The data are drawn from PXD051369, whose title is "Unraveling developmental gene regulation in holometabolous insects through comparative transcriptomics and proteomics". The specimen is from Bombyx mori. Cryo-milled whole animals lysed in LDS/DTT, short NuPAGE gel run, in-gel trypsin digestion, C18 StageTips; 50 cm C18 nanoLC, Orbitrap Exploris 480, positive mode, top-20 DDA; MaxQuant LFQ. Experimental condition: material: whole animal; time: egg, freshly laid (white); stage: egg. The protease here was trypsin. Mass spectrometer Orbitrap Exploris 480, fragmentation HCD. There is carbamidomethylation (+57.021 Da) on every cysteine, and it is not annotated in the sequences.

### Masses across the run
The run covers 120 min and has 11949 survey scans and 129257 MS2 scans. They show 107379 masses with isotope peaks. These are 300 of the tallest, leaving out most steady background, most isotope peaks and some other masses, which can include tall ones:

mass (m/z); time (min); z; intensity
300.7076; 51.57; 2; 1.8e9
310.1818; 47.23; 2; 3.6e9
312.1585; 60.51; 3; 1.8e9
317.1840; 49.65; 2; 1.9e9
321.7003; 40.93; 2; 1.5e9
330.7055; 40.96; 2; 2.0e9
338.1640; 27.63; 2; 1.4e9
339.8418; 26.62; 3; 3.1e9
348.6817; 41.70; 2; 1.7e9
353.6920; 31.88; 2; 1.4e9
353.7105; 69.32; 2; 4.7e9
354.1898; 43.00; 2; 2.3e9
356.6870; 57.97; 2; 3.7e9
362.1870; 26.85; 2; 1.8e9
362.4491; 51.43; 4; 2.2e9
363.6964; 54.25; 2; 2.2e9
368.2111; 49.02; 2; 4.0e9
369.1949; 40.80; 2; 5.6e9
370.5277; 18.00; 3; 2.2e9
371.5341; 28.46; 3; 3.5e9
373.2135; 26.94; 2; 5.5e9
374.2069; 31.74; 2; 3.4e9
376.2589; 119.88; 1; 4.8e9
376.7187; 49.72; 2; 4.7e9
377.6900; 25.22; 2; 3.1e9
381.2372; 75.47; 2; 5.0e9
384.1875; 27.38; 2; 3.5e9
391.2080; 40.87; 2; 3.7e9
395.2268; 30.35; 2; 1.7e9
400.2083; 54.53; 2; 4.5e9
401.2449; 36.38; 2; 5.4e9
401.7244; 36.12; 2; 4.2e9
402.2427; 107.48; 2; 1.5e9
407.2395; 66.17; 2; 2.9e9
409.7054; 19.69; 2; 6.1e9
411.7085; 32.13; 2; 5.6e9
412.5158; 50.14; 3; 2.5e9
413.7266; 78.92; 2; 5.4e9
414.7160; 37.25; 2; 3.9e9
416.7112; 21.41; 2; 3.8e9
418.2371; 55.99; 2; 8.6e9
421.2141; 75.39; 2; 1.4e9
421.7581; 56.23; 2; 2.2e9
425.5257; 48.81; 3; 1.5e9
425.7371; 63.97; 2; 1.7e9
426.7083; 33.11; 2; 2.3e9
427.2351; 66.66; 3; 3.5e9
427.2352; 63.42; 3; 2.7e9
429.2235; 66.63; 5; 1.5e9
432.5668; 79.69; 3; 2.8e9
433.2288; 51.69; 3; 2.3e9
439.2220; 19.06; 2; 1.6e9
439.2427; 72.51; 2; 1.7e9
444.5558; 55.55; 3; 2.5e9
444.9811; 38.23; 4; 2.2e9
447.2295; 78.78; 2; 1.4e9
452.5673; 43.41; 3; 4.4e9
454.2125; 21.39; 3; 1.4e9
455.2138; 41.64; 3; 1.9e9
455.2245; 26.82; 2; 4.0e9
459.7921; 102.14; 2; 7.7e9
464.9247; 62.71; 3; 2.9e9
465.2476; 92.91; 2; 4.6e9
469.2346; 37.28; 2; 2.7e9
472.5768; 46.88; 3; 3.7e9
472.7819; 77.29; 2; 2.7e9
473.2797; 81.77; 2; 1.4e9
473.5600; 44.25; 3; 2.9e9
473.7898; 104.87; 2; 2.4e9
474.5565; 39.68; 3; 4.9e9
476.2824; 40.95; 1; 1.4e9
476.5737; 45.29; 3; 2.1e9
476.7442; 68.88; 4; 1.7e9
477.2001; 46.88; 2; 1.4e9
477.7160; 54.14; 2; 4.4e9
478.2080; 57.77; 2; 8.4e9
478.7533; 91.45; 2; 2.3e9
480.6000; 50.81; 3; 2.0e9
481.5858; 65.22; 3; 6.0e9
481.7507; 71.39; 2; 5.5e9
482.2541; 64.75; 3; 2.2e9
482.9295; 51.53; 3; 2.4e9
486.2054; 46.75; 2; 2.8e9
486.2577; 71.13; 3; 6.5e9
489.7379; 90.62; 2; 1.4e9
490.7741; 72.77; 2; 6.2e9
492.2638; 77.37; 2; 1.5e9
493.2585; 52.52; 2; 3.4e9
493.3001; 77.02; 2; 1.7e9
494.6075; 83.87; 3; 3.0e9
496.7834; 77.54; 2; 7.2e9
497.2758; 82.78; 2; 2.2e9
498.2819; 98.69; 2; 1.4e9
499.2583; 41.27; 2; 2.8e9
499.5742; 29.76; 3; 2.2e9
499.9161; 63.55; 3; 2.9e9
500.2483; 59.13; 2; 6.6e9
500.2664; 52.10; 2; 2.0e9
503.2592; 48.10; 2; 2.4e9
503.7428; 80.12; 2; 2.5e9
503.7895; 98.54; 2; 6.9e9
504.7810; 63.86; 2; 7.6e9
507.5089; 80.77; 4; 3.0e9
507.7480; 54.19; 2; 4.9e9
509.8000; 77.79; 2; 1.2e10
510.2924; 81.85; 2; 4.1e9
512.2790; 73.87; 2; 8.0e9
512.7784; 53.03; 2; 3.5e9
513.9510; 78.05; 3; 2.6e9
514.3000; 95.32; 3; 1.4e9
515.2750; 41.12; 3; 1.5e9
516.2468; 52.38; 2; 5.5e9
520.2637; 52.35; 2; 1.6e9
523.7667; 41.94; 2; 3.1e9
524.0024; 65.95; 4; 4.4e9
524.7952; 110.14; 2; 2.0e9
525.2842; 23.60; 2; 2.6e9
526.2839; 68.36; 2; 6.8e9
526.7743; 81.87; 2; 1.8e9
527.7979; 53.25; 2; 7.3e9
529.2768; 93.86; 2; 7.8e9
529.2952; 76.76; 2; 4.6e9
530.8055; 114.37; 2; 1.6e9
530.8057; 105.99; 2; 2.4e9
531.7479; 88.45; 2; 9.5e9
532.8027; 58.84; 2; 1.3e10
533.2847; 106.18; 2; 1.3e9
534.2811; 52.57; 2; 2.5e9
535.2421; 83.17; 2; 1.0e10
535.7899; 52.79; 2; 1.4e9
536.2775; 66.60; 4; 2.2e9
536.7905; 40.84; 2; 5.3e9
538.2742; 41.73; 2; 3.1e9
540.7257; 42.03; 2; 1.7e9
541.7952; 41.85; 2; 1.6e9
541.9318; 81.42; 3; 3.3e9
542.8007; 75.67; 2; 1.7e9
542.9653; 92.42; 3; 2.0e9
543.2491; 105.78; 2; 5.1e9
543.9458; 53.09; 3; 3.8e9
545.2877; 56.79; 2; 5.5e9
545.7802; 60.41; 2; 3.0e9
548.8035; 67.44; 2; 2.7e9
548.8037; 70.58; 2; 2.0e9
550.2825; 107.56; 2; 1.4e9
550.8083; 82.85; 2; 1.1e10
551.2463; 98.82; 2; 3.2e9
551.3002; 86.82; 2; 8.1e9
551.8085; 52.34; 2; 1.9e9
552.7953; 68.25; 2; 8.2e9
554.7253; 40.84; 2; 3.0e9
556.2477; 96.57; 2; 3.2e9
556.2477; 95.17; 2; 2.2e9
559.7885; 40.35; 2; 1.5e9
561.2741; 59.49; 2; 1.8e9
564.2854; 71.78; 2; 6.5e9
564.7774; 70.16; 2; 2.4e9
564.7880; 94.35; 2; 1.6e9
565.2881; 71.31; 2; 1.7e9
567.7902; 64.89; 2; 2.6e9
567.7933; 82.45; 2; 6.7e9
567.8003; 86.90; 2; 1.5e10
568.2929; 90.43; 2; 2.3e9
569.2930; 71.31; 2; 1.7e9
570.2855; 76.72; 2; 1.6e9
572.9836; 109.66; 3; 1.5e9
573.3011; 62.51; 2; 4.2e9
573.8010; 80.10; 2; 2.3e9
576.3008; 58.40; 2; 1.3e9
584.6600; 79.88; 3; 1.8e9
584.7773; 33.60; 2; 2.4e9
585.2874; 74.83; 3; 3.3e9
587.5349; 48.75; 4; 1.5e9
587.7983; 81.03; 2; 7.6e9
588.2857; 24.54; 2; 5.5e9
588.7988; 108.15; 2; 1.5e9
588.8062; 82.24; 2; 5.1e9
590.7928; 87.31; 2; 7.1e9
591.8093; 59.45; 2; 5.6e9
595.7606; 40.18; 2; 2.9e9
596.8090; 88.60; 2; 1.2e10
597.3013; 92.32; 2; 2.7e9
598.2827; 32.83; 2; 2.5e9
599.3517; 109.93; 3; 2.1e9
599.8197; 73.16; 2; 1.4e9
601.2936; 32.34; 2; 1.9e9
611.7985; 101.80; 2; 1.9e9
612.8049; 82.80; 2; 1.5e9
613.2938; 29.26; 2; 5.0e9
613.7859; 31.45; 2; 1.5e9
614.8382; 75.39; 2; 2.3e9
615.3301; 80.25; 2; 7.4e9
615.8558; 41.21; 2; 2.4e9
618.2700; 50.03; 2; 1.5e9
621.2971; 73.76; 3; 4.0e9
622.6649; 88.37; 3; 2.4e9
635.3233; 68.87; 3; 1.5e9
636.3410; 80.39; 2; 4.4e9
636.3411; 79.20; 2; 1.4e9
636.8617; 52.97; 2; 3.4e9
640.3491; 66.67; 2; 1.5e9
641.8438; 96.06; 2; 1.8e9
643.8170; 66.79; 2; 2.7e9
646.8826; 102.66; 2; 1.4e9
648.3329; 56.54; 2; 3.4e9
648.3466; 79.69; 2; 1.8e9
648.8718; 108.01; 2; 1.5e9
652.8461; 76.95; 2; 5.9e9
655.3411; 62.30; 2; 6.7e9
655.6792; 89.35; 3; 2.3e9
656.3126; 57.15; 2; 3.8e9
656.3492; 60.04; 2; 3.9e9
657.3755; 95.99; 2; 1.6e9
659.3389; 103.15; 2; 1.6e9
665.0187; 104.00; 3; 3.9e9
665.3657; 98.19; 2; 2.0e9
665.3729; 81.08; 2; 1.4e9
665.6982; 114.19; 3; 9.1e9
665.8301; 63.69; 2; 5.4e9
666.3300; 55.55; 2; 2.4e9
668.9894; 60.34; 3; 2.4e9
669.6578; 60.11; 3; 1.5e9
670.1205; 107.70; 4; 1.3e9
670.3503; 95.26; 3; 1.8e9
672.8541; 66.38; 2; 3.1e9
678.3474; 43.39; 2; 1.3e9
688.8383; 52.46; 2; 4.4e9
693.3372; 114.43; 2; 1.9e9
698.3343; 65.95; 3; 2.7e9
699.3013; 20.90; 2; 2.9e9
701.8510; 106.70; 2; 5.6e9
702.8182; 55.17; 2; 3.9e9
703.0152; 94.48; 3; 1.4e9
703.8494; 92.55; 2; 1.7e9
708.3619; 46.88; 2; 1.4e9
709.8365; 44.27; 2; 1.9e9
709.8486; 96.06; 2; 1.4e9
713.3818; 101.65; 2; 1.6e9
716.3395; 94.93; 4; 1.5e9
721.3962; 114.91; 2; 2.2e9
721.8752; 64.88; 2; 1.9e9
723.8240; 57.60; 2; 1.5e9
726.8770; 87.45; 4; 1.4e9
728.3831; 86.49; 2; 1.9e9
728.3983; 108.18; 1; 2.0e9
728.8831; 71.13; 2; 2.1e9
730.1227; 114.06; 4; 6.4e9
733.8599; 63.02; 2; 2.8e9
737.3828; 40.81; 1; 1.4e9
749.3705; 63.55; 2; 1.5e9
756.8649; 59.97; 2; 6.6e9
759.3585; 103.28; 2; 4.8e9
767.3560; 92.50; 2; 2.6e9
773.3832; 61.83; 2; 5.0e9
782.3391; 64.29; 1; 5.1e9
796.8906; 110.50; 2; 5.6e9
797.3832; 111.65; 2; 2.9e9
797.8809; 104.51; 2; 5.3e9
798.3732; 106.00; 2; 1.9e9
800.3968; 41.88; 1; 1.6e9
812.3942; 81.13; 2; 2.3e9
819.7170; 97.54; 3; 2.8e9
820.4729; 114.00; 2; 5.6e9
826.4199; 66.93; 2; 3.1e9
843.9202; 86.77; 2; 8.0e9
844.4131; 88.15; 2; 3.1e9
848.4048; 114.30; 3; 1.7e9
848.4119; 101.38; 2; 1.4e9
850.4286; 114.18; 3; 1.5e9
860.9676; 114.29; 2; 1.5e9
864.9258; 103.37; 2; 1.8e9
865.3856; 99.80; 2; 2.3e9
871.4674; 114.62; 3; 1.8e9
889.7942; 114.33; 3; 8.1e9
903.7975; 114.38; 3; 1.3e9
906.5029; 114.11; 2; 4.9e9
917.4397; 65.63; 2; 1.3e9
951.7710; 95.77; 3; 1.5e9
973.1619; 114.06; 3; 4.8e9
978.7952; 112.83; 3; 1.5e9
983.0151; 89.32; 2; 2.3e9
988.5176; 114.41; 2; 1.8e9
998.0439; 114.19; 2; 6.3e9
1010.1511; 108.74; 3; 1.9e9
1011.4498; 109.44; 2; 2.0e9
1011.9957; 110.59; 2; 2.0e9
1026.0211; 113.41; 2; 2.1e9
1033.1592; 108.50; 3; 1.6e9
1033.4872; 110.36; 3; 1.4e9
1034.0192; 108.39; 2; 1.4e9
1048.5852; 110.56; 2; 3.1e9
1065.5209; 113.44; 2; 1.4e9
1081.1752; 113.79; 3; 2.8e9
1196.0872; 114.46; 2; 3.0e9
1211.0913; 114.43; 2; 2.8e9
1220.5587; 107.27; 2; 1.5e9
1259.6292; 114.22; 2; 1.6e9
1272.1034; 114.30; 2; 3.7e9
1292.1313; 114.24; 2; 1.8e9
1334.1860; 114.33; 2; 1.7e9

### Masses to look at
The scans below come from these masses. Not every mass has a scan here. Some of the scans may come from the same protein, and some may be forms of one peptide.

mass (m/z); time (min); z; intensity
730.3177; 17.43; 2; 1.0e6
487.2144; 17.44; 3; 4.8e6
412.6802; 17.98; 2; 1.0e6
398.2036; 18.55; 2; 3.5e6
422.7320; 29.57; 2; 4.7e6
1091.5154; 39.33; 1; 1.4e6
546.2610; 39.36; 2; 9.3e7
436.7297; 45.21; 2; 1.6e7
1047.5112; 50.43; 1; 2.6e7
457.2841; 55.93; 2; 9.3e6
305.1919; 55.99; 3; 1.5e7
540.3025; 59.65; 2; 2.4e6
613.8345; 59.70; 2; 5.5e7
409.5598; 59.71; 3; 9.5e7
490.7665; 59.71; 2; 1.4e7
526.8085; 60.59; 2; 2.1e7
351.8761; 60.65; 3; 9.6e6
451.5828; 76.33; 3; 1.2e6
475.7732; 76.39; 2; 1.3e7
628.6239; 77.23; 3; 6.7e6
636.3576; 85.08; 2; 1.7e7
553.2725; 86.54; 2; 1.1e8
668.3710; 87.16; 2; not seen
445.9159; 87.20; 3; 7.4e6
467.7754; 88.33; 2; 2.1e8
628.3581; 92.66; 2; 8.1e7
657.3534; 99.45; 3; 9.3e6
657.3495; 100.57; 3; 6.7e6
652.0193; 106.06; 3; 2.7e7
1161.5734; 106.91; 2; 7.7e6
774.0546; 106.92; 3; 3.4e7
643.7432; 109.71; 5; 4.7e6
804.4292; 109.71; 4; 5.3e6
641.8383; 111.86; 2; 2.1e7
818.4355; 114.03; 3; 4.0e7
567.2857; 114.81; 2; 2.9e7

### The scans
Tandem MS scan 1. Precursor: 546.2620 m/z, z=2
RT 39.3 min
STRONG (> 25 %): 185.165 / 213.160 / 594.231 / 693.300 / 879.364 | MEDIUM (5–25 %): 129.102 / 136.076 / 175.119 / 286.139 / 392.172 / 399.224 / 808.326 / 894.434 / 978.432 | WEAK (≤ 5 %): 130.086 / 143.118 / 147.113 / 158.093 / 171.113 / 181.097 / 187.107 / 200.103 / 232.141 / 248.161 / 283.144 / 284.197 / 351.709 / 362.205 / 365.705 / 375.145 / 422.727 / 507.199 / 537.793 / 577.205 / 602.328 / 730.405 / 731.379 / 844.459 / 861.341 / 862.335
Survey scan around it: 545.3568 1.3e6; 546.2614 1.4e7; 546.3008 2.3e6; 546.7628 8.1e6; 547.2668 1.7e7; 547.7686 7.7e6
Ions assigned:
175.119: y1
232.141: y2
392.172: y3
507.199: y4
594.231: y5
693.300: y6
808.326: y7
879.364: y8
978.432: y9
213.160: b2
284.197: b3
399.224: b4
158.093: y1-NH3
375.145: y3-NH3
577.205: y5-NH3
862.335: y8-NH3
185.165: a2
143.118: int. VA-CO
171.113: int. VA
187.107: int. VS
286.139: int. VAD
Putative peptide: IVADVSDCGR
Confidence: 0.99

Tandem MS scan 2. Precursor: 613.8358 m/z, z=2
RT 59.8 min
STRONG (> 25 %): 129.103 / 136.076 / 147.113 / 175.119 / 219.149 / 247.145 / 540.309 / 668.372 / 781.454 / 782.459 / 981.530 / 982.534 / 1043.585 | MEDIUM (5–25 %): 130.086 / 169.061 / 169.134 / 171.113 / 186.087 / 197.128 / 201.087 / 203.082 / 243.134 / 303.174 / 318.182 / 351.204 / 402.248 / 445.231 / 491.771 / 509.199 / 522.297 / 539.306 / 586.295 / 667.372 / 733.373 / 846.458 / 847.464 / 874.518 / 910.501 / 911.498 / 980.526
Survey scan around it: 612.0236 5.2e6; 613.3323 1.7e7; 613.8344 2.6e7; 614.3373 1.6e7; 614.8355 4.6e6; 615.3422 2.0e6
Ions assigned:
175.119: y1
303.174: y3
402.248: y4
539.306: y5
667.372: y6
980.526: y9
540.309: y10²⁺
247.145: b2
318.182: b3
219.149: a2
Putative peptide: FVAELQHVAGR
Confidence: 0.99

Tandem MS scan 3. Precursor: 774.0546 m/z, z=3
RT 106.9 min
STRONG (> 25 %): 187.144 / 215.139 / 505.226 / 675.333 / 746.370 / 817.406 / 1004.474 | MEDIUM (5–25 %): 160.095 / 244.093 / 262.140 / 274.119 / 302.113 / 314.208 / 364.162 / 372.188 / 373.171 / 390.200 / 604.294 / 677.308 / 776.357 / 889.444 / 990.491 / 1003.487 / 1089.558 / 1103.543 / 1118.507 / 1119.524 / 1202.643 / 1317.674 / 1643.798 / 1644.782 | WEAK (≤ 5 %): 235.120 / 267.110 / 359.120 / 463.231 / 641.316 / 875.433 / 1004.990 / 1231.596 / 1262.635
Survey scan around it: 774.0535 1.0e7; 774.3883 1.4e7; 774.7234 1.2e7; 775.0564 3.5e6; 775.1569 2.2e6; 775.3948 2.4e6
Ions assigned:
262.140: y2
390.200: y3
505.226: y4
604.294: y5
675.333: y6
746.370: y7
817.406: y8
1003.487: y9
1118.507: y10
1231.596: y11
1643.798: y15
215.139: b2
314.208: b3
990.491: b9
1089.558: b10
1202.643: b11
1317.674: b12
372.188: y3-H2O
373.171: y3-NH3
187.144: a2
235.120: int. HP
244.093: int. DQ
267.110: int. EH
274.119: int. DW-CO
302.113: int. DW
359.120: int. DQD
364.162: int. PEH
463.231: int. VPEH
641.316: int. PTDVLD
Putative peptide: TLVPEHPTDVLDWAAAVDQDK
Confidence: 0.99

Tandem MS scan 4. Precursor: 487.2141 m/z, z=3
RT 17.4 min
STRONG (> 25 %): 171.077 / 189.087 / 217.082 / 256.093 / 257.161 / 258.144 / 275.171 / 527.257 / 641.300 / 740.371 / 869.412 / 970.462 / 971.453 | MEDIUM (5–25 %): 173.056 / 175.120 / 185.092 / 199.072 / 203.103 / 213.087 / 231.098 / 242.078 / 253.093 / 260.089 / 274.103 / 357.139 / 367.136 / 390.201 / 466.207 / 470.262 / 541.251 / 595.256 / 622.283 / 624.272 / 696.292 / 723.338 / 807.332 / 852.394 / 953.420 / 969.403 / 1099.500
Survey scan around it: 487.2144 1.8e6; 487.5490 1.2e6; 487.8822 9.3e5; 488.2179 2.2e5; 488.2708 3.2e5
Ions assigned:
275.171: y2
390.201: y3
527.257: y4
641.300: y5
740.371: y6
869.412: y7
970.462: y8
1099.500: y9
622.283: y11²⁺
217.082: b2
274.103: b3
257.161: y2-H2O
258.144: y2-NH3
624.272: y5-NH3
723.338: y6-NH3
852.394: y7-NH3
541.251: y9-H2O²⁺
199.072: b2-H2O
256.093: b3-H2O
189.087: a2
173.056: int. DG
203.103: int. ET-CO
213.087: int. ET-H2O
231.098: int. ET
242.078: int. DGS-H2O
253.093: int. HD
260.089: int. DGS
367.136: int. NHD
466.207: int. VNHD
Putative peptide: TDGSETEVNHDQK
Confidence: 0.99

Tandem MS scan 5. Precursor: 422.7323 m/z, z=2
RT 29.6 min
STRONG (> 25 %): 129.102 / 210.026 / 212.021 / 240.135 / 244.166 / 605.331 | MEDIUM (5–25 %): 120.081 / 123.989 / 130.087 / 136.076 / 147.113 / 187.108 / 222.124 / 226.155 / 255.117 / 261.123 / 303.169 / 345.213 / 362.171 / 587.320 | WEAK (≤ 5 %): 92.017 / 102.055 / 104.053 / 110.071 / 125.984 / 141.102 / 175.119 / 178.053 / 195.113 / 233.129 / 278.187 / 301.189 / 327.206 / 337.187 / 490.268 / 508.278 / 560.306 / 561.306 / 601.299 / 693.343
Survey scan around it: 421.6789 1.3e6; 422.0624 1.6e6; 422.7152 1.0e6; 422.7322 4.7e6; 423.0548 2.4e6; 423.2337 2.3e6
Ions assigned:
147.113: y1
244.166: y2
345.213: y3
508.278: y4
605.331: y5
303.169: y5²⁺
240.135: b2
337.187: b3
601.299: b5
129.102: y1-H2O
130.087: y1-NH3
226.155: y2-H2O
327.206: y3-H2O
490.268: y4-H2O
587.320: y5-H2O
222.124: b2-H2O
362.171: int. PYT
136.076: Imm-Y
Putative peptide: (pyro)-QKPYTPK
Confidence: 0.99

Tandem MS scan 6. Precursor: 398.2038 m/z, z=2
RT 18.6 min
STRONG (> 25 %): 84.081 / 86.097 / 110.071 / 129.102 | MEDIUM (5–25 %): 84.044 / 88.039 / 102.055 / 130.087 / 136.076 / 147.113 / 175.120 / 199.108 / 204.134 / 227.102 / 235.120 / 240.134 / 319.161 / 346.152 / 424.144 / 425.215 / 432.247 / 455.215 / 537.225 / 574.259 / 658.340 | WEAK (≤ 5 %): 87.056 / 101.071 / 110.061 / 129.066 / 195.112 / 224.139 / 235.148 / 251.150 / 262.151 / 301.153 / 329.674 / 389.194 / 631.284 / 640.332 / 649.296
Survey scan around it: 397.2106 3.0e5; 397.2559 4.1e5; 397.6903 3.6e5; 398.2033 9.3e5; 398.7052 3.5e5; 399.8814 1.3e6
Ions assigned:
147.113: y1
204.134: y2
319.161: y3
432.247: y4
658.340: y6
329.674: y6²⁺
235.120: b2
649.296: b6
129.102: y1-H2O
130.087: y1-NH3
301.153: y3-H2O
640.332: y6-H2O
346.152: b3-H2O
574.259: b5-H2O
631.284: b6-H2O
389.194: precursor-H2O²⁺
199.108: int. PE-CO
227.102: int. PE
455.215: int. PEIN(deam)
84.044: Imm-E-H2O
84.081: Imm-K-NH3
86.097: Imm-L/I
102.055: Imm-E
110.071: Imm-H
Putative peptide: HPEIN(deam)GK
Confidence: 0.99

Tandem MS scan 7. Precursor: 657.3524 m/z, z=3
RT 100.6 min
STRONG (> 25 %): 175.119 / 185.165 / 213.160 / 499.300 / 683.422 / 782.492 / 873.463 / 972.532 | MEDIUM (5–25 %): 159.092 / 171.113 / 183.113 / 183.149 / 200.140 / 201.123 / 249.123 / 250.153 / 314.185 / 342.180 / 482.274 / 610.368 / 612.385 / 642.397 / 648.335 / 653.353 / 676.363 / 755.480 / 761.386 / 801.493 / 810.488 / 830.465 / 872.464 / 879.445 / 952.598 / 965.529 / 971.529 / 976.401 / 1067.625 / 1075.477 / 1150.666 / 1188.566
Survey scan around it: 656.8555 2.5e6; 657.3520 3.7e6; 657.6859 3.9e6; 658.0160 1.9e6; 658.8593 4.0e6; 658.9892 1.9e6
Ions assigned:
175.119: y1
499.300: y4
250.153: y4²⁺
612.385: y5
683.422: y6
782.492: y7
952.598: y9
1067.625: y10
676.363: y12²⁺
879.445: y15²⁺
213.160: b2
1075.477: b9
1188.566: b10
482.274: y4-NH3
1150.666: y11-CH4SO
185.165: a2
171.113: int. GI
Putative peptide: LVFMQHM(ox)N(deam)GIVAIPNIR
Confidence: 0.85
Not ruled out: LVFMQH(ox)MN(deam)GIVAIPNIR, 0.10

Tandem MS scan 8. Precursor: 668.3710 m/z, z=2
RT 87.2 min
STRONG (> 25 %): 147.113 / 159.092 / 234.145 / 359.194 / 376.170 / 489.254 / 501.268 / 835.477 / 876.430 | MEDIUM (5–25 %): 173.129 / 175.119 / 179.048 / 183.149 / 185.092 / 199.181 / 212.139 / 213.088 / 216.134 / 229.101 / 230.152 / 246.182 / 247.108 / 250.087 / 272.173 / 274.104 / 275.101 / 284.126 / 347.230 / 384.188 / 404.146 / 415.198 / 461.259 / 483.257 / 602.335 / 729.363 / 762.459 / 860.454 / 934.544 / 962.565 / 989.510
Ions assigned:
147.113: y1
234.145: y2
347.230: y3
835.477: y7
934.544: y8
274.104: b3
501.268: b5
729.363: b7
876.430: b8
989.510: b9
216.134: y2-H2O
384.188: b4-H2O
483.257: b5-H2O
212.139: int. TK-H2O
229.101: int. PM
230.152: int. TK
376.170: int. PMF
489.254: int. PMFI
602.335: int. PMFII
Putative peptide: DGTKVPMFIISK
Confidence: 0.99

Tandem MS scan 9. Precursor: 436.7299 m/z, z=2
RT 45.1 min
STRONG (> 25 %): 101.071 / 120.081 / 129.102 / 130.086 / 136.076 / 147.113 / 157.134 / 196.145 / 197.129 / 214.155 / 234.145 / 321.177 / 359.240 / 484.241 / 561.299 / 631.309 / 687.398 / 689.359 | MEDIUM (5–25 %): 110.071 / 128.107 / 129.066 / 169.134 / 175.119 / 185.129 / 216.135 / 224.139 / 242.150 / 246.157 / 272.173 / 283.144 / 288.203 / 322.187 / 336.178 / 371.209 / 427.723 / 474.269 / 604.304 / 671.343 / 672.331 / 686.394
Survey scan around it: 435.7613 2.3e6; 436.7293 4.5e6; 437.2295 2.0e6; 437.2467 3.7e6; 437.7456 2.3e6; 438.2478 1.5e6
Ions assigned:
147.113: y1
234.145: y2
321.177: y3
484.241: y4
631.309: y5
242.150: b2
129.102: y1-H2O
130.086: y1-NH3
216.135: y2-H2O
224.139: b2-H2O
371.209: b3-H2O
101.071: a1
214.155: a2
427.723: precursor-H2O²⁺
120.081: Imm-F
136.076: Imm-Y
Putative peptide: QIFYSSK
Confidence: 0.99

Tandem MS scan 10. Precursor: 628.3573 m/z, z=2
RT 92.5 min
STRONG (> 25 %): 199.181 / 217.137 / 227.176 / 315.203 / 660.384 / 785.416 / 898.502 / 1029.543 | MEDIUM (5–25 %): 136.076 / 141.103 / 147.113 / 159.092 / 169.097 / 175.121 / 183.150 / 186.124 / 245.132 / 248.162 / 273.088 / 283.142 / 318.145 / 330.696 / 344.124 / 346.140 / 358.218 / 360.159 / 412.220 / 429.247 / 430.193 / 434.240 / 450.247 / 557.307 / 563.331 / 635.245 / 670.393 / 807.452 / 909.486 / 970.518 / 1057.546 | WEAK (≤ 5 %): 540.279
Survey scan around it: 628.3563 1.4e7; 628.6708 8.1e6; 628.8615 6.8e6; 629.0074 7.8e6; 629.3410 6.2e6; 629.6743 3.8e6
Ions assigned:
147.113: y1
315.203: y3
429.247: y4
557.307: y5
670.393: y6
785.416: y7
898.502: y8
1029.543: y9
227.176: b2
358.218: b3
412.220: y4-NH3
540.279: y5-NH3
199.181: a2
141.103: int. PA-CO
169.097: int. PA
217.137: int. IM-CO
245.132: int. IM
283.142: int. NPA
360.159: int. MID
Putative peptide: LIMIDLQNPAK
Confidence: 0.99

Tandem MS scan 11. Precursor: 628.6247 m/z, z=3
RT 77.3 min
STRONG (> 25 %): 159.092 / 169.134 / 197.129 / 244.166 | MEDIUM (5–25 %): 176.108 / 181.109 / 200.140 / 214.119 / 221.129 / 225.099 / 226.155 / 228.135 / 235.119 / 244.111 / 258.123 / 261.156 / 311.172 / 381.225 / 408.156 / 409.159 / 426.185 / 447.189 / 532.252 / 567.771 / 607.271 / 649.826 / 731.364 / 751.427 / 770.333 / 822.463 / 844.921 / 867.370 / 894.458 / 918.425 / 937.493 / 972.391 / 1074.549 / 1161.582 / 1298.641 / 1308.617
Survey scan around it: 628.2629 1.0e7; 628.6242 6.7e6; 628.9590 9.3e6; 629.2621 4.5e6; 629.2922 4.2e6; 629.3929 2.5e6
Ions assigned:
261.156: y2
607.271: y6
770.333: y7
972.391: y9
894.458: b8-H2O
221.129: a2
159.092: Imm-W
Putative peptide: FTIGHAWVSDYGSSDNK
Confidence: 0.90

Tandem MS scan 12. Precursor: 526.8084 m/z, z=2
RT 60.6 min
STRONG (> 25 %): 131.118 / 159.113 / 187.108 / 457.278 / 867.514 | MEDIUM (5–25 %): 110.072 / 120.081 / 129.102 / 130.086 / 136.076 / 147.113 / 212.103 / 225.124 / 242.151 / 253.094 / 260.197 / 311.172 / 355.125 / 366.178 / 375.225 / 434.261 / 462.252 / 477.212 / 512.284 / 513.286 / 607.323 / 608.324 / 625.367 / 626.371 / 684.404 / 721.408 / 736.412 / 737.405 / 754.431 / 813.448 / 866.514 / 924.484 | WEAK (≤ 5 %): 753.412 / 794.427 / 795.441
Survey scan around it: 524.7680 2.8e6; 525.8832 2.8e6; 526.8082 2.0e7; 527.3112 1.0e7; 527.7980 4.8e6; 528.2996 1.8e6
Ions assigned:
147.113: y1
260.197: y2
375.225: y3
512.284: y4
625.367: y5
866.514: y7
187.108: b2
129.102: y1-H2O
130.086: y1-NH3
159.113: a2
242.151: int. LQ
253.094: int. HD
366.178: int. LHD
110.072: Imm-H
Putative peptide: SVLQLHDLK
Confidence: 0.99

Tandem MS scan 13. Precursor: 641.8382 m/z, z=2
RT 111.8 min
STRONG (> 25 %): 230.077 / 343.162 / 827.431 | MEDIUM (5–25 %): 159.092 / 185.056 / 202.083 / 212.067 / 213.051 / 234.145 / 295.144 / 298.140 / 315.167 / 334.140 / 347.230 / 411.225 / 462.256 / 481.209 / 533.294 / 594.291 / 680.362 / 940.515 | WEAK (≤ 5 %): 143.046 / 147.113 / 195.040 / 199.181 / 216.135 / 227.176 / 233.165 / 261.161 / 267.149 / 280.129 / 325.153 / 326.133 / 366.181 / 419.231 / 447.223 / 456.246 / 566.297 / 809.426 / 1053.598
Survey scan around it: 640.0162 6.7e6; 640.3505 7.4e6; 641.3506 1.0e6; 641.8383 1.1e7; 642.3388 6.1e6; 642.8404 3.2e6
Ions assigned:
147.113: y1
234.145: y2
347.230: y3
462.256: y4
533.294: y5
267.149: y5²⁺
680.362: y6
827.431: y7
940.515: y8
1053.598: y9
230.077: b2
343.162: b3
456.246: b4
216.135: y2-H2O
809.426: y7-H2O
212.067: b2-H2O
213.051: b2-NH3
325.153: b3-H2O
326.133: b3-NH3
202.083: a2
315.167: a3
199.181: int. LL-CO
227.176: int. LL
233.165: int. LF-CO
261.161: int. LF
295.144: int. FF
334.140: int. FAD
366.181: int. FFA
447.223: int. FADL
481.209: int. FFAD
Putative peptide: DNLLFFADLSK
Confidence: 0.99

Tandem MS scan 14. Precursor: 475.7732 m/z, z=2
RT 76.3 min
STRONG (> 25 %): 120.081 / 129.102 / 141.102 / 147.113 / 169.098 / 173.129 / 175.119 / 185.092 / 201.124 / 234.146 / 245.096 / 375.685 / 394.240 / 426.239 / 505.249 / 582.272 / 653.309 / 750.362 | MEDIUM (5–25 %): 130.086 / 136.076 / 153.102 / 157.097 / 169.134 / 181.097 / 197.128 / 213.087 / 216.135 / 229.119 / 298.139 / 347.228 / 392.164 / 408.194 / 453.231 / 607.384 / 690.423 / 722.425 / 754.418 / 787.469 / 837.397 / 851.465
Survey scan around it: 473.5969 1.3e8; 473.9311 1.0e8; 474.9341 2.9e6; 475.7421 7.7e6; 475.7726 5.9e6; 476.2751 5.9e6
Relative to scan 8, the neutral mass is about 385.20 Da lighter. Recurring here: scan 8's y1, y2 and y3.
Ions assigned:
147.113: y1
234.146: y2
347.228: y3
607.384: y5
754.418: y6
851.465: y7
426.239: y7²⁺
197.128: b2
129.102: y1-H2O
130.086: y1-NH3
216.135: y2-H2O
690.423: y6-CH4SO
787.469: y7-CH4SO
394.240: y7-CH4SO²⁺
169.134: a2
392.164: int. PM(ox)F
408.194: int. M(ox)FI
505.249: int. PM(ox)FI
120.081: Imm-F
Putative peptide: VPM(ox)FIISK
Confidence: 0.99
Apparently also in the isolation window: ISPAEMFR, 2+, precursor 475.74. Ions: y1 175.119, b2 201.124, y3 453.231, y4 582.272, y5 653.309, y6 750.362, y7 837.397

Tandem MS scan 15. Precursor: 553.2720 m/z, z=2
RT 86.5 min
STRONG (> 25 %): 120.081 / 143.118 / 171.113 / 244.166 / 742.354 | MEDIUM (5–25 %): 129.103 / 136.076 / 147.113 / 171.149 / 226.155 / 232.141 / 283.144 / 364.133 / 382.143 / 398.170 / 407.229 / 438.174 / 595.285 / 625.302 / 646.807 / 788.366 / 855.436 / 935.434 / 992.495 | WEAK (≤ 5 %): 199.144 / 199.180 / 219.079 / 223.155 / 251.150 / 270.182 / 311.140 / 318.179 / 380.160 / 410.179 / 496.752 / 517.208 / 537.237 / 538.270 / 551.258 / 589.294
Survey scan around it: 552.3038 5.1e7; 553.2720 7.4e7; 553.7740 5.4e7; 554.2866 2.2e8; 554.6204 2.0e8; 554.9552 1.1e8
Ions assigned:
147.113: y1
244.166: y2
407.229: y3
538.270: y4
625.302: y5
788.366: y6
935.434: y7
171.113: b2
318.179: b3
129.103: y1-H2O
226.155: y2-H2O
143.118: a2
219.079: int. SM
283.144: int. FY-CO
311.140: int. FY
364.133: int. YSM-H2O
380.160: int. FYS-H2O
382.143: int. YSM
398.170: int. FYS
120.081: Imm-F
136.076: Imm-Y
Putative peptide: GLFYSMYPK
Confidence: 0.99

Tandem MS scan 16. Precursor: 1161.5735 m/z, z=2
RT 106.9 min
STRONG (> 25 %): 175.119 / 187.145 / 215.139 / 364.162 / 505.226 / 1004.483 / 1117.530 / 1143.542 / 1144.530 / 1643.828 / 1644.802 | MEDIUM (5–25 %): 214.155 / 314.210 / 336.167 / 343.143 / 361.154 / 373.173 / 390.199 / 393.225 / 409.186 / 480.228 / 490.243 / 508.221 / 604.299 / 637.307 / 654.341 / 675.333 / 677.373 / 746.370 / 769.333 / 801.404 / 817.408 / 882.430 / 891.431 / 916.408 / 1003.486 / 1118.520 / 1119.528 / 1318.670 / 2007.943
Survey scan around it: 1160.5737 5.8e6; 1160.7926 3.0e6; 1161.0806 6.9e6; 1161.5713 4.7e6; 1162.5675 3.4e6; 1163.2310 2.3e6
Ions assigned:
390.199: y3
505.226: y4
604.299: y5
675.333: y6
746.370: y7
817.408: y8
1003.486: y9
1118.520: y10
215.139: b2
314.210: b3
373.173: y3-NH3
187.145: a2
336.167: int. HPT
364.162: int. PEH
1004.483: y9 iso1
1119.528: y10 iso1
Putative peptide: TLVPEHPTDVLDWAAAVDQDK at M+2
Confidence: 0.90

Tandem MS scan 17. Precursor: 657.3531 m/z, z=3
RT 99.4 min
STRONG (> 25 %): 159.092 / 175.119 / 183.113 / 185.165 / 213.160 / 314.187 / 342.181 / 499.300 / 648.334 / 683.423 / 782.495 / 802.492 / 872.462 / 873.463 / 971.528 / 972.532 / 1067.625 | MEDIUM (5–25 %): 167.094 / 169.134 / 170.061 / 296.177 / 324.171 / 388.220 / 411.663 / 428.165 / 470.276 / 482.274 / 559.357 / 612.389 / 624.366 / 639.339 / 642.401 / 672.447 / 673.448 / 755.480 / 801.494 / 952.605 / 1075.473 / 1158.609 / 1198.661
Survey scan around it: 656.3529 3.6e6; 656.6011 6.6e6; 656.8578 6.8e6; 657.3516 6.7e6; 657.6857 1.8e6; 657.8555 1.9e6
The same precursor as scan 7. A modification may sit on another residue here, which would move the fragments between the two sites. Recurring here: that scan's b9, y1, y4, y5, y6, y7, y9 and y10.
Ions assigned:
175.119: y1
499.300: y4
612.389: y5
683.423: y6
782.495: y7
952.605: y9
1067.625: y10
1198.661: y11
213.160: b2
1075.473: b9
482.274: y4-NH3
185.165: a2
Putative peptide: LVFM(ox)QHMN(deam)GIVAIPNIR
Confidence: 0.85
Not ruled out: LVFMQHM(ox)N(deam)GIVAIPNIR, 0.10; LVFMQH(ox)MN(deam)GIVAIPNIR, 0.05

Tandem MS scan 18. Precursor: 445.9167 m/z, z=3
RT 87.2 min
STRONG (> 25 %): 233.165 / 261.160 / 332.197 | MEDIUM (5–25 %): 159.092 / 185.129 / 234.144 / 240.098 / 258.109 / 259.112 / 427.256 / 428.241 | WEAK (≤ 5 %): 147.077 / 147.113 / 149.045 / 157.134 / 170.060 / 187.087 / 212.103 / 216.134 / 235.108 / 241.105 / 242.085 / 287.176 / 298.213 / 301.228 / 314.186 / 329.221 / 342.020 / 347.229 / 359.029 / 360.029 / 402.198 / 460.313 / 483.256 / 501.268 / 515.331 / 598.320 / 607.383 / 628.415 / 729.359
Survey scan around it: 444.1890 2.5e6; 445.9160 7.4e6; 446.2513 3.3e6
The same neutral mass as scan 8, at another charge and at about the same time. Recurring here: scan 8's b5, b7, y1, y2 and y3.
Ions assigned:
147.113: y1
234.144: y2
347.229: y3
460.313: y4
607.383: y5
402.198: b4
501.268: b5
598.320: b6
729.359: b7
216.134: y2-H2O
329.221: y3-H2O
483.256: b5-H2O
Putative peptide: DGTKVPMFIISK
Confidence: 0.90

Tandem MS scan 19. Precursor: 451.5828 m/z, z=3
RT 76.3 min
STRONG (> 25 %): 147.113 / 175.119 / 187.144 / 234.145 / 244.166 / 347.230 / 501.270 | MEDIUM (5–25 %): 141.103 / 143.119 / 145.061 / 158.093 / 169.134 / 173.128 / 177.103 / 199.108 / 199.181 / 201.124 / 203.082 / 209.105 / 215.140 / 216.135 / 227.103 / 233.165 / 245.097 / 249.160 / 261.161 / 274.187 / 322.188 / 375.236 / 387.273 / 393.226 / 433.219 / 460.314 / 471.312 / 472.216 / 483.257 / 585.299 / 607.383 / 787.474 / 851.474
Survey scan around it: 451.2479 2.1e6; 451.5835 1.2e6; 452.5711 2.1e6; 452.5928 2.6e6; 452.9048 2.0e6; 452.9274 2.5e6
Ions assigned:
147.113: y1
234.145: y2
347.230: y3
460.314: y4
607.383: y5
851.474: y7
501.270: b5
216.135: y2-H2O
787.474: y7-CH4SO
483.257: b5-H2O
145.061: a2
Putative peptide: DGTKVPM(ox)FIISK at M+1
Confidence: 0.95

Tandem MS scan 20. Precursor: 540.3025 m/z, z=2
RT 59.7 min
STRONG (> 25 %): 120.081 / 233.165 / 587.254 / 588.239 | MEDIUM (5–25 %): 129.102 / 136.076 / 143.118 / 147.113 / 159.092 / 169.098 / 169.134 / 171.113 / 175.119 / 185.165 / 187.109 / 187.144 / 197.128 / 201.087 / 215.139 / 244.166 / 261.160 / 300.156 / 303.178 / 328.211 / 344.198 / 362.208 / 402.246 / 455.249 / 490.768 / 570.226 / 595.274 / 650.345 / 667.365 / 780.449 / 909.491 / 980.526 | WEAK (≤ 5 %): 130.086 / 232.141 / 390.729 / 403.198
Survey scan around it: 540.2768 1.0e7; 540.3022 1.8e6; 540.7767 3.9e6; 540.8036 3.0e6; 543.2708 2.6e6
Against scan 2, this peptide measures about 147.07 Da lighter. Shared peaks include scan 2's y1, y3, y4, y6 and y9. Moved by the same mass: that scan's b3 to 171.113 (b2 here).
Ions assigned:
175.119: y1
232.141: y2
303.178: y3
402.246: y4
667.365: y6
780.449: y7
390.729: y7²⁺
909.491: y8
455.249: y8²⁺
980.526: y9
490.768: y9²⁺
171.113: b2
300.156: b3
143.118: a2
Putative peptide: VAELQHVAGR
Confidence: 0.99

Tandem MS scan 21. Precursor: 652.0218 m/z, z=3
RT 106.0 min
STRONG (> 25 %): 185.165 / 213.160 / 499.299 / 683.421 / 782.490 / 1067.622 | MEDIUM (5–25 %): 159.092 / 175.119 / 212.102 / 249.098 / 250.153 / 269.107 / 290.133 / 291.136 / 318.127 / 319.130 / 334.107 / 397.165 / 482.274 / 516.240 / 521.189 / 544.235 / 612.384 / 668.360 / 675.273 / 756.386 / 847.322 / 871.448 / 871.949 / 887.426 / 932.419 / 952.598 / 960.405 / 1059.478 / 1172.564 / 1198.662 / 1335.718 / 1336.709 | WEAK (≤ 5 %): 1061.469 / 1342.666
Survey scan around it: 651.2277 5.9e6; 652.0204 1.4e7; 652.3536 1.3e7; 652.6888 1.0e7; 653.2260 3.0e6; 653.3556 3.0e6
Against scan 7, the neutral mass is about 15.99 Da lighter. The peaks in common include scan 7's y1, y4, y4²⁺, y5, y6, y7, y9 and y10. Shifted by that mass, divided by the ion's charge: that scan's b9 to 1059.478, b10 to 1172.564, y12²⁺ to 668.360, y15²⁺ to 871.448.
Ions assigned:
175.119: y1
499.299: y4
250.153: y4²⁺
612.384: y5
683.421: y6
782.490: y7
952.598: y9
1067.622: y10
1198.662: y11
1335.718: y12
668.360: y12²⁺
871.448: y15²⁺
213.160: b2
756.386: b6
887.426: b7
1059.478: b9
1172.564: b10
1342.666: b12
482.274: y4-NH3
185.165: a2
212.102: int. PN
269.107: int. HM
397.165: int. MQH
544.235: int. FMQH
871.949: y15²⁺ iso1
Putative peptide: LVFMQHMN(deam)GIVAIPNIR
Confidence: 0.99

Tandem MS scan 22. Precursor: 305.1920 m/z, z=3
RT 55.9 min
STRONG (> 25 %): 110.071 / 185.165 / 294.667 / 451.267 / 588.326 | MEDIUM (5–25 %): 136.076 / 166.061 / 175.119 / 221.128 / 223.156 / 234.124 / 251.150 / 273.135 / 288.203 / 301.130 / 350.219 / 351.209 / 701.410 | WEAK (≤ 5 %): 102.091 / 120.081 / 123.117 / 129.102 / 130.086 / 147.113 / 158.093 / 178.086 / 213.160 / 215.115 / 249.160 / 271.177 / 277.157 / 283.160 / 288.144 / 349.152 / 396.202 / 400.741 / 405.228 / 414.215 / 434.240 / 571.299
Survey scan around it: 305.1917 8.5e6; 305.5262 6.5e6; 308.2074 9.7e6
Ions assigned:
175.119: y1
288.203: y2
451.267: y3
588.326: y4
294.667: y4²⁺
701.410: y5
351.209: y5²⁺
400.741: y6²⁺
213.160: b2
158.093: y1-NH3
271.177: y2-NH3
434.240: y3-NH3
571.299: y4-NH3
185.165: a2
223.156: int. IH-CO
249.160: int. YI-CO
251.150: int. IH
273.135: int. HY-CO
277.157: int. YI
301.130: int. HY
350.219: int. VIH
414.215: int. IHY
110.071: Imm-H
136.076: Imm-Y
Putative peptide: LVIHYIR
Confidence: 0.99

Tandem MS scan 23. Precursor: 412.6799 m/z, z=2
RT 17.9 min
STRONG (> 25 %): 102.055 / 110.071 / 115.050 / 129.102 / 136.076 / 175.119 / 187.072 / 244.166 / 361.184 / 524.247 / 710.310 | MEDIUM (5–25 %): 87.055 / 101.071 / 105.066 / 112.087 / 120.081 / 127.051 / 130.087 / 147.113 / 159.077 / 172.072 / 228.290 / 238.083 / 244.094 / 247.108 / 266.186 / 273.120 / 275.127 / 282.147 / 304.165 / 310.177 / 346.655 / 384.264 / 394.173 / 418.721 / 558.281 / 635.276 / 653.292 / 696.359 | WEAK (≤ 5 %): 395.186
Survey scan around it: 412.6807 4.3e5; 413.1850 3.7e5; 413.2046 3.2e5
Ions assigned:
175.119: y1
304.165: y2
361.184: y3
524.247: y4
653.292: y5
710.310: y6
115.050: b2
172.072: b3
635.276: y5-H2O
346.655: y6-H2O²⁺
87.055: a2
159.077: int. GE-CO
187.072: int. GE
244.094: int. GGE
102.055: Imm-E
112.087: Imm-R-NH3
136.076: Imm-Y
Putative peptide: GGGEYGER
Confidence: 0.95

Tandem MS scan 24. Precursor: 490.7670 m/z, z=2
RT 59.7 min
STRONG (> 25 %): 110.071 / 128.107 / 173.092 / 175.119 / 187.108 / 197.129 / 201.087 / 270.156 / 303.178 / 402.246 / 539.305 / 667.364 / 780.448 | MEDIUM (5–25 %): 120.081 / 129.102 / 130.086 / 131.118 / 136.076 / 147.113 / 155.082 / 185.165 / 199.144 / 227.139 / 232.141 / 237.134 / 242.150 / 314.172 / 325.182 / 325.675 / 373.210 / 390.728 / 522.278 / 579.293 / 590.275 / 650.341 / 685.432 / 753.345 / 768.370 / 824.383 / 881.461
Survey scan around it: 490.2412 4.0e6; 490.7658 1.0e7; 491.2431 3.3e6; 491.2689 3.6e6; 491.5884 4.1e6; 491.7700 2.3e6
Compared with scan 20, this peptide measures about 99.07 Da lighter. The peaks in common include that scan's y1, y2, y3, y4, y6, y7 and y7²⁺. Moved by the same mass: scan 20's b3 to 201.087 (b2 here).
Ions assigned:
175.119: y1
232.141: y2
303.178: y3
402.246: y4
539.305: y5
270.156: y5²⁺
667.364: y6
780.448: y7
390.728: y7²⁺
201.087: b2
314.172: b3
579.293: b5
522.278: y5-NH3
650.341: y6-NH3
325.675: y6-NH3²⁺
173.092: a2
237.134: int. HV
242.150: int. LQ
110.071: Imm-H
Putative peptide: AELQHVAGR
Confidence: 0.99

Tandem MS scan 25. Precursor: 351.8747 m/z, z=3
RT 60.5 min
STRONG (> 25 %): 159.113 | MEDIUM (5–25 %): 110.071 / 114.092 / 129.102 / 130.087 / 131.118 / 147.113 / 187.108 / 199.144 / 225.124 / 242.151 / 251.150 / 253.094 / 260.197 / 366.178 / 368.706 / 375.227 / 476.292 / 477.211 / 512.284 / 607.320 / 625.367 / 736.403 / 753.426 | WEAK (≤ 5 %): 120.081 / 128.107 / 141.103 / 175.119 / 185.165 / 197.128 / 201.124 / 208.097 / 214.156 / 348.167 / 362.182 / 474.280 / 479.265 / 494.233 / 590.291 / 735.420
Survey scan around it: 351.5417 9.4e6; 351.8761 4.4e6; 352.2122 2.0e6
Ions assigned:
147.113: y1
260.197: y2
375.227: y3
512.284: y4
625.367: y5
753.426: y6
187.108: b2
129.102: y1-H2O
130.087: y1-NH3
735.420: y6-H2O
736.403: y6-NH3
368.706: y6-NH3²⁺
159.113: a2
214.156: int. LQ-CO
242.151: int. LQ
251.150: int. LH
253.094: int. HD
366.178: int. LHD
479.265: int. LHDL
494.233: int. QLHD
110.071: Imm-H
Putative peptide: SVLQLHDLK at M+1
Confidence: 0.99

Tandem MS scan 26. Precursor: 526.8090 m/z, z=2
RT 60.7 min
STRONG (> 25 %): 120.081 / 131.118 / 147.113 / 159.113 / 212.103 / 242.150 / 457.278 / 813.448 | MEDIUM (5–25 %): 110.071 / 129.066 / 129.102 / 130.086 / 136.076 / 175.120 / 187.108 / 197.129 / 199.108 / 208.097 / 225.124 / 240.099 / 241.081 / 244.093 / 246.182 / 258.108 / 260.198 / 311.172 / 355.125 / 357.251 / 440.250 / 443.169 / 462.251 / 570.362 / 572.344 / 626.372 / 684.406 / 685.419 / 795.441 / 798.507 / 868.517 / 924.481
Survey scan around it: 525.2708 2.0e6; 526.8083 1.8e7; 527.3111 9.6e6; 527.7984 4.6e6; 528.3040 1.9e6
The same precursor as scan 12 and at about the same time. The peaks in common include that scan's b2, y1 and y2.
Ions assigned:
147.113: y1
260.198: y2
187.108: b2
129.102: y1-H2O
130.086: y1-NH3
159.113: a2
110.071: Imm-H
Putative peptide: SVLQLHDLK
Confidence: 0.90
Apparently also in the isolation window: LQENLPNVK, 2+, precursor 527.80. Ions: b2 242.150, y2 246.182, y4 457.278, y5 570.362, y6 684.406, y7 813.448

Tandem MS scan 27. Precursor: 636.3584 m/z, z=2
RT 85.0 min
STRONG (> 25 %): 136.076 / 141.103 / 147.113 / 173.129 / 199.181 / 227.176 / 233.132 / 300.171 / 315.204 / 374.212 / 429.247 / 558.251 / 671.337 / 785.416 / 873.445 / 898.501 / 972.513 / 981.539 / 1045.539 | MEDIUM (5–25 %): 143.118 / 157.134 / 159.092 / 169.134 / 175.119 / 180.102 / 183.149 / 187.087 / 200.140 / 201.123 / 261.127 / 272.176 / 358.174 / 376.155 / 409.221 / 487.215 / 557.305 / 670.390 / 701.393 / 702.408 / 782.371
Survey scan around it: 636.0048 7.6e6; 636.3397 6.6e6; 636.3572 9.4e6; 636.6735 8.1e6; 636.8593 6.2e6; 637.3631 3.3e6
Against scan 10, the neutral mass is about 16.00 Da heavier. Shared peaks include that scan's b2, y1, y3, y4, y5, y6, y7 and y8. Moved by the same mass: that scan's b3 to 374.212, y9 to 1045.539.
Ions assigned:
147.113: y1
315.204: y3
429.247: y4
557.305: y5
670.390: y6
785.416: y7
898.501: y8
1045.539: y9
227.176: b2
374.212: b3
200.140: y2-H2O
201.123: y2-NH3
981.539: y9-CH4SO
199.181: a2
233.132: int. IM(ox)-CO
261.127: int. IM(ox)
376.155: int. M(ox)ID
Putative peptide: LIM(ox)IDLQNPAK
Confidence: 0.99

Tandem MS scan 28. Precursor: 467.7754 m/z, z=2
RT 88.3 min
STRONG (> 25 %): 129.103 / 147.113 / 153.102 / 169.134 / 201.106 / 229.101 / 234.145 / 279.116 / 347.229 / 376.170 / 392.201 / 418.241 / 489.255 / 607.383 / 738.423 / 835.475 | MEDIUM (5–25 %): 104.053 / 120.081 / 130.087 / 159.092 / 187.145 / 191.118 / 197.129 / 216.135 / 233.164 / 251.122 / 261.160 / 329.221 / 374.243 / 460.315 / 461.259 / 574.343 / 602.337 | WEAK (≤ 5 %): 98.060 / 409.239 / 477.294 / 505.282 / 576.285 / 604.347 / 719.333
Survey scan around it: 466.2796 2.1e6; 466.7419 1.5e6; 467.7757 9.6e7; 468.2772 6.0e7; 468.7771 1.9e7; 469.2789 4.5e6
Against scan 14, the neutral mass is about 16.00 Da lighter. Recurring here: scan 14's b2, y1, y2, y3 and y5. Shifted by that mass, divided by the ion's charge: scan 14's y6 to 738.423, y7 to 835.475, y7²⁺ to 418.241.
Ions assigned:
147.113: y1
234.145: y2
347.229: y3
460.315: y4
607.383: y5
738.423: y6
835.475: y7
418.241: y7²⁺
197.129: b2
129.103: y1-H2O
130.087: y1-NH3
216.135: y2-H2O
329.221: y3-H2O
409.239: y7-H2O²⁺
169.134: a2
201.106: int. PM-CO
229.101: int. PM
233.164: int. FI-CO
251.122: int. MF-CO
261.160: int. FI
279.116: int. MF
374.243: int. FII
376.170: int. PMF
392.201: int. MFI
489.255: int. PMFI
505.282: int. MFII
602.337: int. PMFII
104.053: Imm-M
120.081: Imm-F
Putative peptide: VPMFIISK
Confidence: 0.99

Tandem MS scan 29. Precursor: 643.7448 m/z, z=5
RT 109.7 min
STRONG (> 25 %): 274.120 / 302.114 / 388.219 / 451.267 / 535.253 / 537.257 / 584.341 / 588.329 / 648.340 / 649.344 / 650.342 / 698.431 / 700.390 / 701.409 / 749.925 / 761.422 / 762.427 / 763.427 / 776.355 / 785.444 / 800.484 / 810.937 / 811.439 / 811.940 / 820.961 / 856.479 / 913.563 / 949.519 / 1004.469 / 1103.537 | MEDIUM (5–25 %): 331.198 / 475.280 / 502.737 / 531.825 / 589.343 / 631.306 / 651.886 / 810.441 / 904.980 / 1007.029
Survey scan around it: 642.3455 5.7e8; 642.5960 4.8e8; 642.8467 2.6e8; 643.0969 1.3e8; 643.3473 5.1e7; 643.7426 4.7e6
Against scan 22, this peptide measures about 2301.13 Da heavier. The peaks in common include that scan's y3, y4 and y5.
Ions assigned:
451.267: y3
588.329: y4
701.409: y5
800.484: y6
913.563: y7
700.390: y11²⁺
749.925: y12²⁺
785.444: y13²⁺
820.961: y14²⁺
856.479: y15²⁺
949.519: y16²⁺
1007.029: y17²⁺
274.120: int. DW-CO
302.114: int. DW
Putative peptide: TLVPEHPTDVLDWAAAVDQDKLVIHYIR
Confidence: 0.90

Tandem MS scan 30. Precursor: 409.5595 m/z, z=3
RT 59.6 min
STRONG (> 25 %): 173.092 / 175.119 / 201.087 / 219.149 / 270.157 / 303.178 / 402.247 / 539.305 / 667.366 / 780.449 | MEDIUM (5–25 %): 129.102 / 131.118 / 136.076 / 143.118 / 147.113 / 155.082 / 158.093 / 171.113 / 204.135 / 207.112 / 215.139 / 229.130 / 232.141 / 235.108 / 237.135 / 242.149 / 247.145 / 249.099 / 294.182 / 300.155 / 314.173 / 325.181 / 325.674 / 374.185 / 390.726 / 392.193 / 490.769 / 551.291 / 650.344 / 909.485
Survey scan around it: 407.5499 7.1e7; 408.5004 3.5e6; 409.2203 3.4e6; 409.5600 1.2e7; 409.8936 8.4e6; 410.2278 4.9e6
The same neutral mass as scan 2, at another charge and at about the same time. The peaks in common include that scan's b2, y1, y3, y4, y5 and y6.
Ions assigned:
175.119: y1
232.141: y2
303.178: y3
402.247: y4
539.305: y5
270.157: y5²⁺
667.366: y6
780.449: y7
390.726: y7²⁺
909.485: y8
490.769: y9²⁺
247.145: b2
158.093: y1-NH3
650.344: y6-NH3
325.674: y6-NH3²⁺
219.149: a2
143.118: int. VA-CO
171.113: int. VA
173.092: int. AE-CO
201.087: int. AE
237.135: int. HV
242.149: int. LQ
300.155: int. VAE
314.173: int. AEL
Putative peptide: FVAELQHVAGR
Confidence: 0.99

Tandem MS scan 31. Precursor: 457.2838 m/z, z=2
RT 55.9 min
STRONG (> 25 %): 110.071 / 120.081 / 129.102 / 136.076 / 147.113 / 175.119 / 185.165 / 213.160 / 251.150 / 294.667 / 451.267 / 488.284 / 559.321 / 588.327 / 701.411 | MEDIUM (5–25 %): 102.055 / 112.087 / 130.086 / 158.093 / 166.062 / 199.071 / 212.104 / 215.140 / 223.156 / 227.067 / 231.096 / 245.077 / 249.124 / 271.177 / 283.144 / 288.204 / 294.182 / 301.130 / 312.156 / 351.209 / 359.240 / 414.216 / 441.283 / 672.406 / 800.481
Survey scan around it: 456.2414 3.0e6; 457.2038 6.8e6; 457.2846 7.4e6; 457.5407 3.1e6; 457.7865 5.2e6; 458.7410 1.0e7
Same neutral mass as scan 22, at another charge and at about the same time. Recurring here: that scan's b2, y1, y2, y3, y4, y4²⁺, y5 and y5²⁺.
Ions assigned:
175.119: y1
288.204: y2
451.267: y3
588.327: y4
294.667: y4²⁺
701.411: y5
351.209: y5²⁺
800.481: y6
213.160: b2
158.093: y1-NH3
271.177: y2-NH3
185.165: a2
223.156: int. IH-CO
251.150: int. IH
301.130: int. HY
414.216: int. IHY
110.071: Imm-H
112.087: Imm-R-NH3
136.076: Imm-Y
Putative peptide: LVIHYIR
Confidence: 0.99

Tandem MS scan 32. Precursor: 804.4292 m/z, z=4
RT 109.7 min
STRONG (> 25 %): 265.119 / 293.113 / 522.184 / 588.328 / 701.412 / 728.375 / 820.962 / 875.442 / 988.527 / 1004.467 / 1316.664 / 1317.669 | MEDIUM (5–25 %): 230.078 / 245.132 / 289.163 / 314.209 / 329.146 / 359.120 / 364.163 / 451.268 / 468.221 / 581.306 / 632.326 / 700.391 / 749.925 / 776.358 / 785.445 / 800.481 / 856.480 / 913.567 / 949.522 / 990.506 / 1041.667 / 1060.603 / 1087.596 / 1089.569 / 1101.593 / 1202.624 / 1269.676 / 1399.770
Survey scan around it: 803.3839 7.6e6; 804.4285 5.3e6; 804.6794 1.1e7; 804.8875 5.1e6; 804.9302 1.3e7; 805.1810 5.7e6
Same neutral mass as scan 29, at another charge and at about the same time. Recurring here: that scan's y6, y7, y11²⁺, y12²⁺, y13²⁺, y14²⁺, y15²⁺ and y16²⁺.
Ions assigned:
451.268: y3
588.328: y4
701.412: y5
800.481: y6
913.567: y7
1041.667: y8
1399.770: y11
700.391: y11²⁺
749.925: y12²⁺
785.445: y13²⁺
820.962: y14²⁺
856.480: y15²⁺
949.522: y16²⁺
1269.676: y22²⁺
314.209: b3
1089.569: b10
1317.669: b12
359.120: int. DQD
364.163: int. PEH
Putative peptide: TLVPEHPTDVLDWAAAVDQDKLVIHYIR
Confidence: 0.99

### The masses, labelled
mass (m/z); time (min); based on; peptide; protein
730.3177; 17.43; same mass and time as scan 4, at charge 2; TDGSETEVNHDQK; Prolyl endopeptidase (A0A8R2LWT0)
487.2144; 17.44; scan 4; TDGSETEVNHDQK; Prolyl endopeptidase (A0A8R2LWT0)
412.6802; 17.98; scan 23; GGGEYGER; Prolyl endopeptidase (A0A8R2LWT0)
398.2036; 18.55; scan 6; HPEIN(deam)GK; Prolyl endopeptidase (A0A8R2LWT0)
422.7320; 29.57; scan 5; (pyro)-QKPYTPK; Prolyl endopeptidase (A0A8R2LWT0)
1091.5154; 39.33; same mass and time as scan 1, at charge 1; IVADVSDCGR; Prolyl endopeptidase (A0A8R2LWT0)
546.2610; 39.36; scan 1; IVADVSDCGR; Prolyl endopeptidase (A0A8R2LWT0)
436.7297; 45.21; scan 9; QIFYSSK; Prolyl endopeptidase (A0A8R2LWT0)
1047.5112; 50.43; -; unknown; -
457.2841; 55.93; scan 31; LVIHYIR; Prolyl endopeptidase (A0A8R2LWT0)
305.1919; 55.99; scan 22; LVIHYIR; Prolyl endopeptidase (A0A8R2LWT0)
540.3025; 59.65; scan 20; VAELQHVAGR; Prolyl endopeptidase (A0A8R2LWT0)
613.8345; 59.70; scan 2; FVAELQHVAGR; Prolyl endopeptidase (A0A8R2LWT0)
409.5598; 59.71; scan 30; FVAELQHVAGR; Prolyl endopeptidase (A0A8R2LWT0)
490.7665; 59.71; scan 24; AELQHVAGR; Prolyl endopeptidase (A0A8R2LWT0)
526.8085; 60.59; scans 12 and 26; SVLQLHDLK; Prolyl endopeptidase (A0A8R2LWT0)
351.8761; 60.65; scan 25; SVLQLHDLK at M+1; Prolyl endopeptidase (A0A8R2LWT0)
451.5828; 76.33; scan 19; DGTKVPM(ox)FIISK at M+1; Prolyl endopeptidase (A0A8R2LWT0)
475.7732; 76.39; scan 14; VPM(ox)FIISK; Prolyl endopeptidase (A0A8R2LWT0)
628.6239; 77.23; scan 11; FTIGHAWVSDYGSSDNK; Prolyl endopeptidase (A0A8R2LWT0)
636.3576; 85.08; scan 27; LIM(ox)IDLQNPAK; Prolyl endopeptidase (A0A8R2LWT0)
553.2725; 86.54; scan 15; GLFYSMYPK; Prolyl endopeptidase (A0A8R2LWT0)
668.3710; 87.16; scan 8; DGTKVPMFIISK; Prolyl endopeptidase (A0A8R2LWT0)
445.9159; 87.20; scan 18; DGTKVPMFIISK; Prolyl endopeptidase (A0A8R2LWT0)
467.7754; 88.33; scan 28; VPMFIISK; Prolyl endopeptidase (A0A8R2LWT0)
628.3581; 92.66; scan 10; LIMIDLQNPAK; Prolyl endopeptidase (A0A8R2LWT0)
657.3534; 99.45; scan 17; LVFM(ox)QHMN(deam)GIVAIPNIR (site uncertain); Prolyl endopeptidase (A0A8R2LWT0)
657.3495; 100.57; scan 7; LVFMQHM(ox)N(deam)GIVAIPNIR (site uncertain); Prolyl endopeptidase (A0A8R2LWT0)
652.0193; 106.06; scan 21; LVFMQHMN(deam)GIVAIPNIR; Prolyl endopeptidase (A0A8R2LWT0)
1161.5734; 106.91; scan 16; TLVPEHPTDVLDWAAAVDQDK at M+2; Prolyl endopeptidase (A0A8R2LWT0)
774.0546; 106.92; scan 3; TLVPEHPTDVLDWAAAVDQDK; Prolyl endopeptidase (A0A8R2LWT0)
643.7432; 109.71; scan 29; TLVPEHPTDVLDWAAAVDQDKLVIHYIR; Prolyl endopeptidase (A0A8R2LWT0)
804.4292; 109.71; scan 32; TLVPEHPTDVLDWAAAVDQDKLVIHYIR; Prolyl endopeptidase (A0A8R2LWT0)
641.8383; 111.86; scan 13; DNLLFFADLSK; Prolyl endopeptidase (A0A8R2LWT0)
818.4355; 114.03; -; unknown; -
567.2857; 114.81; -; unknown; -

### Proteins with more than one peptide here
- Scans 1, 2, 3, 4, 5, 6, 7, 8, 9, 10, 11, 12, 13, 14, 15, 16, 17, 18, 19, 20, 21, 22, 23, 24, 25, 26, 27, 28, 29, 30, 31 and 32: 20 peptides of Prolyl endopeptidase (A0A8R2LWT0). These scans cover residues 242-250, 255-267, 294-303, 315-332, 369-379, 384-411, 415-423, 470-476, 495-513, 545-569, 645-661 and 708-718 of its 766 residues.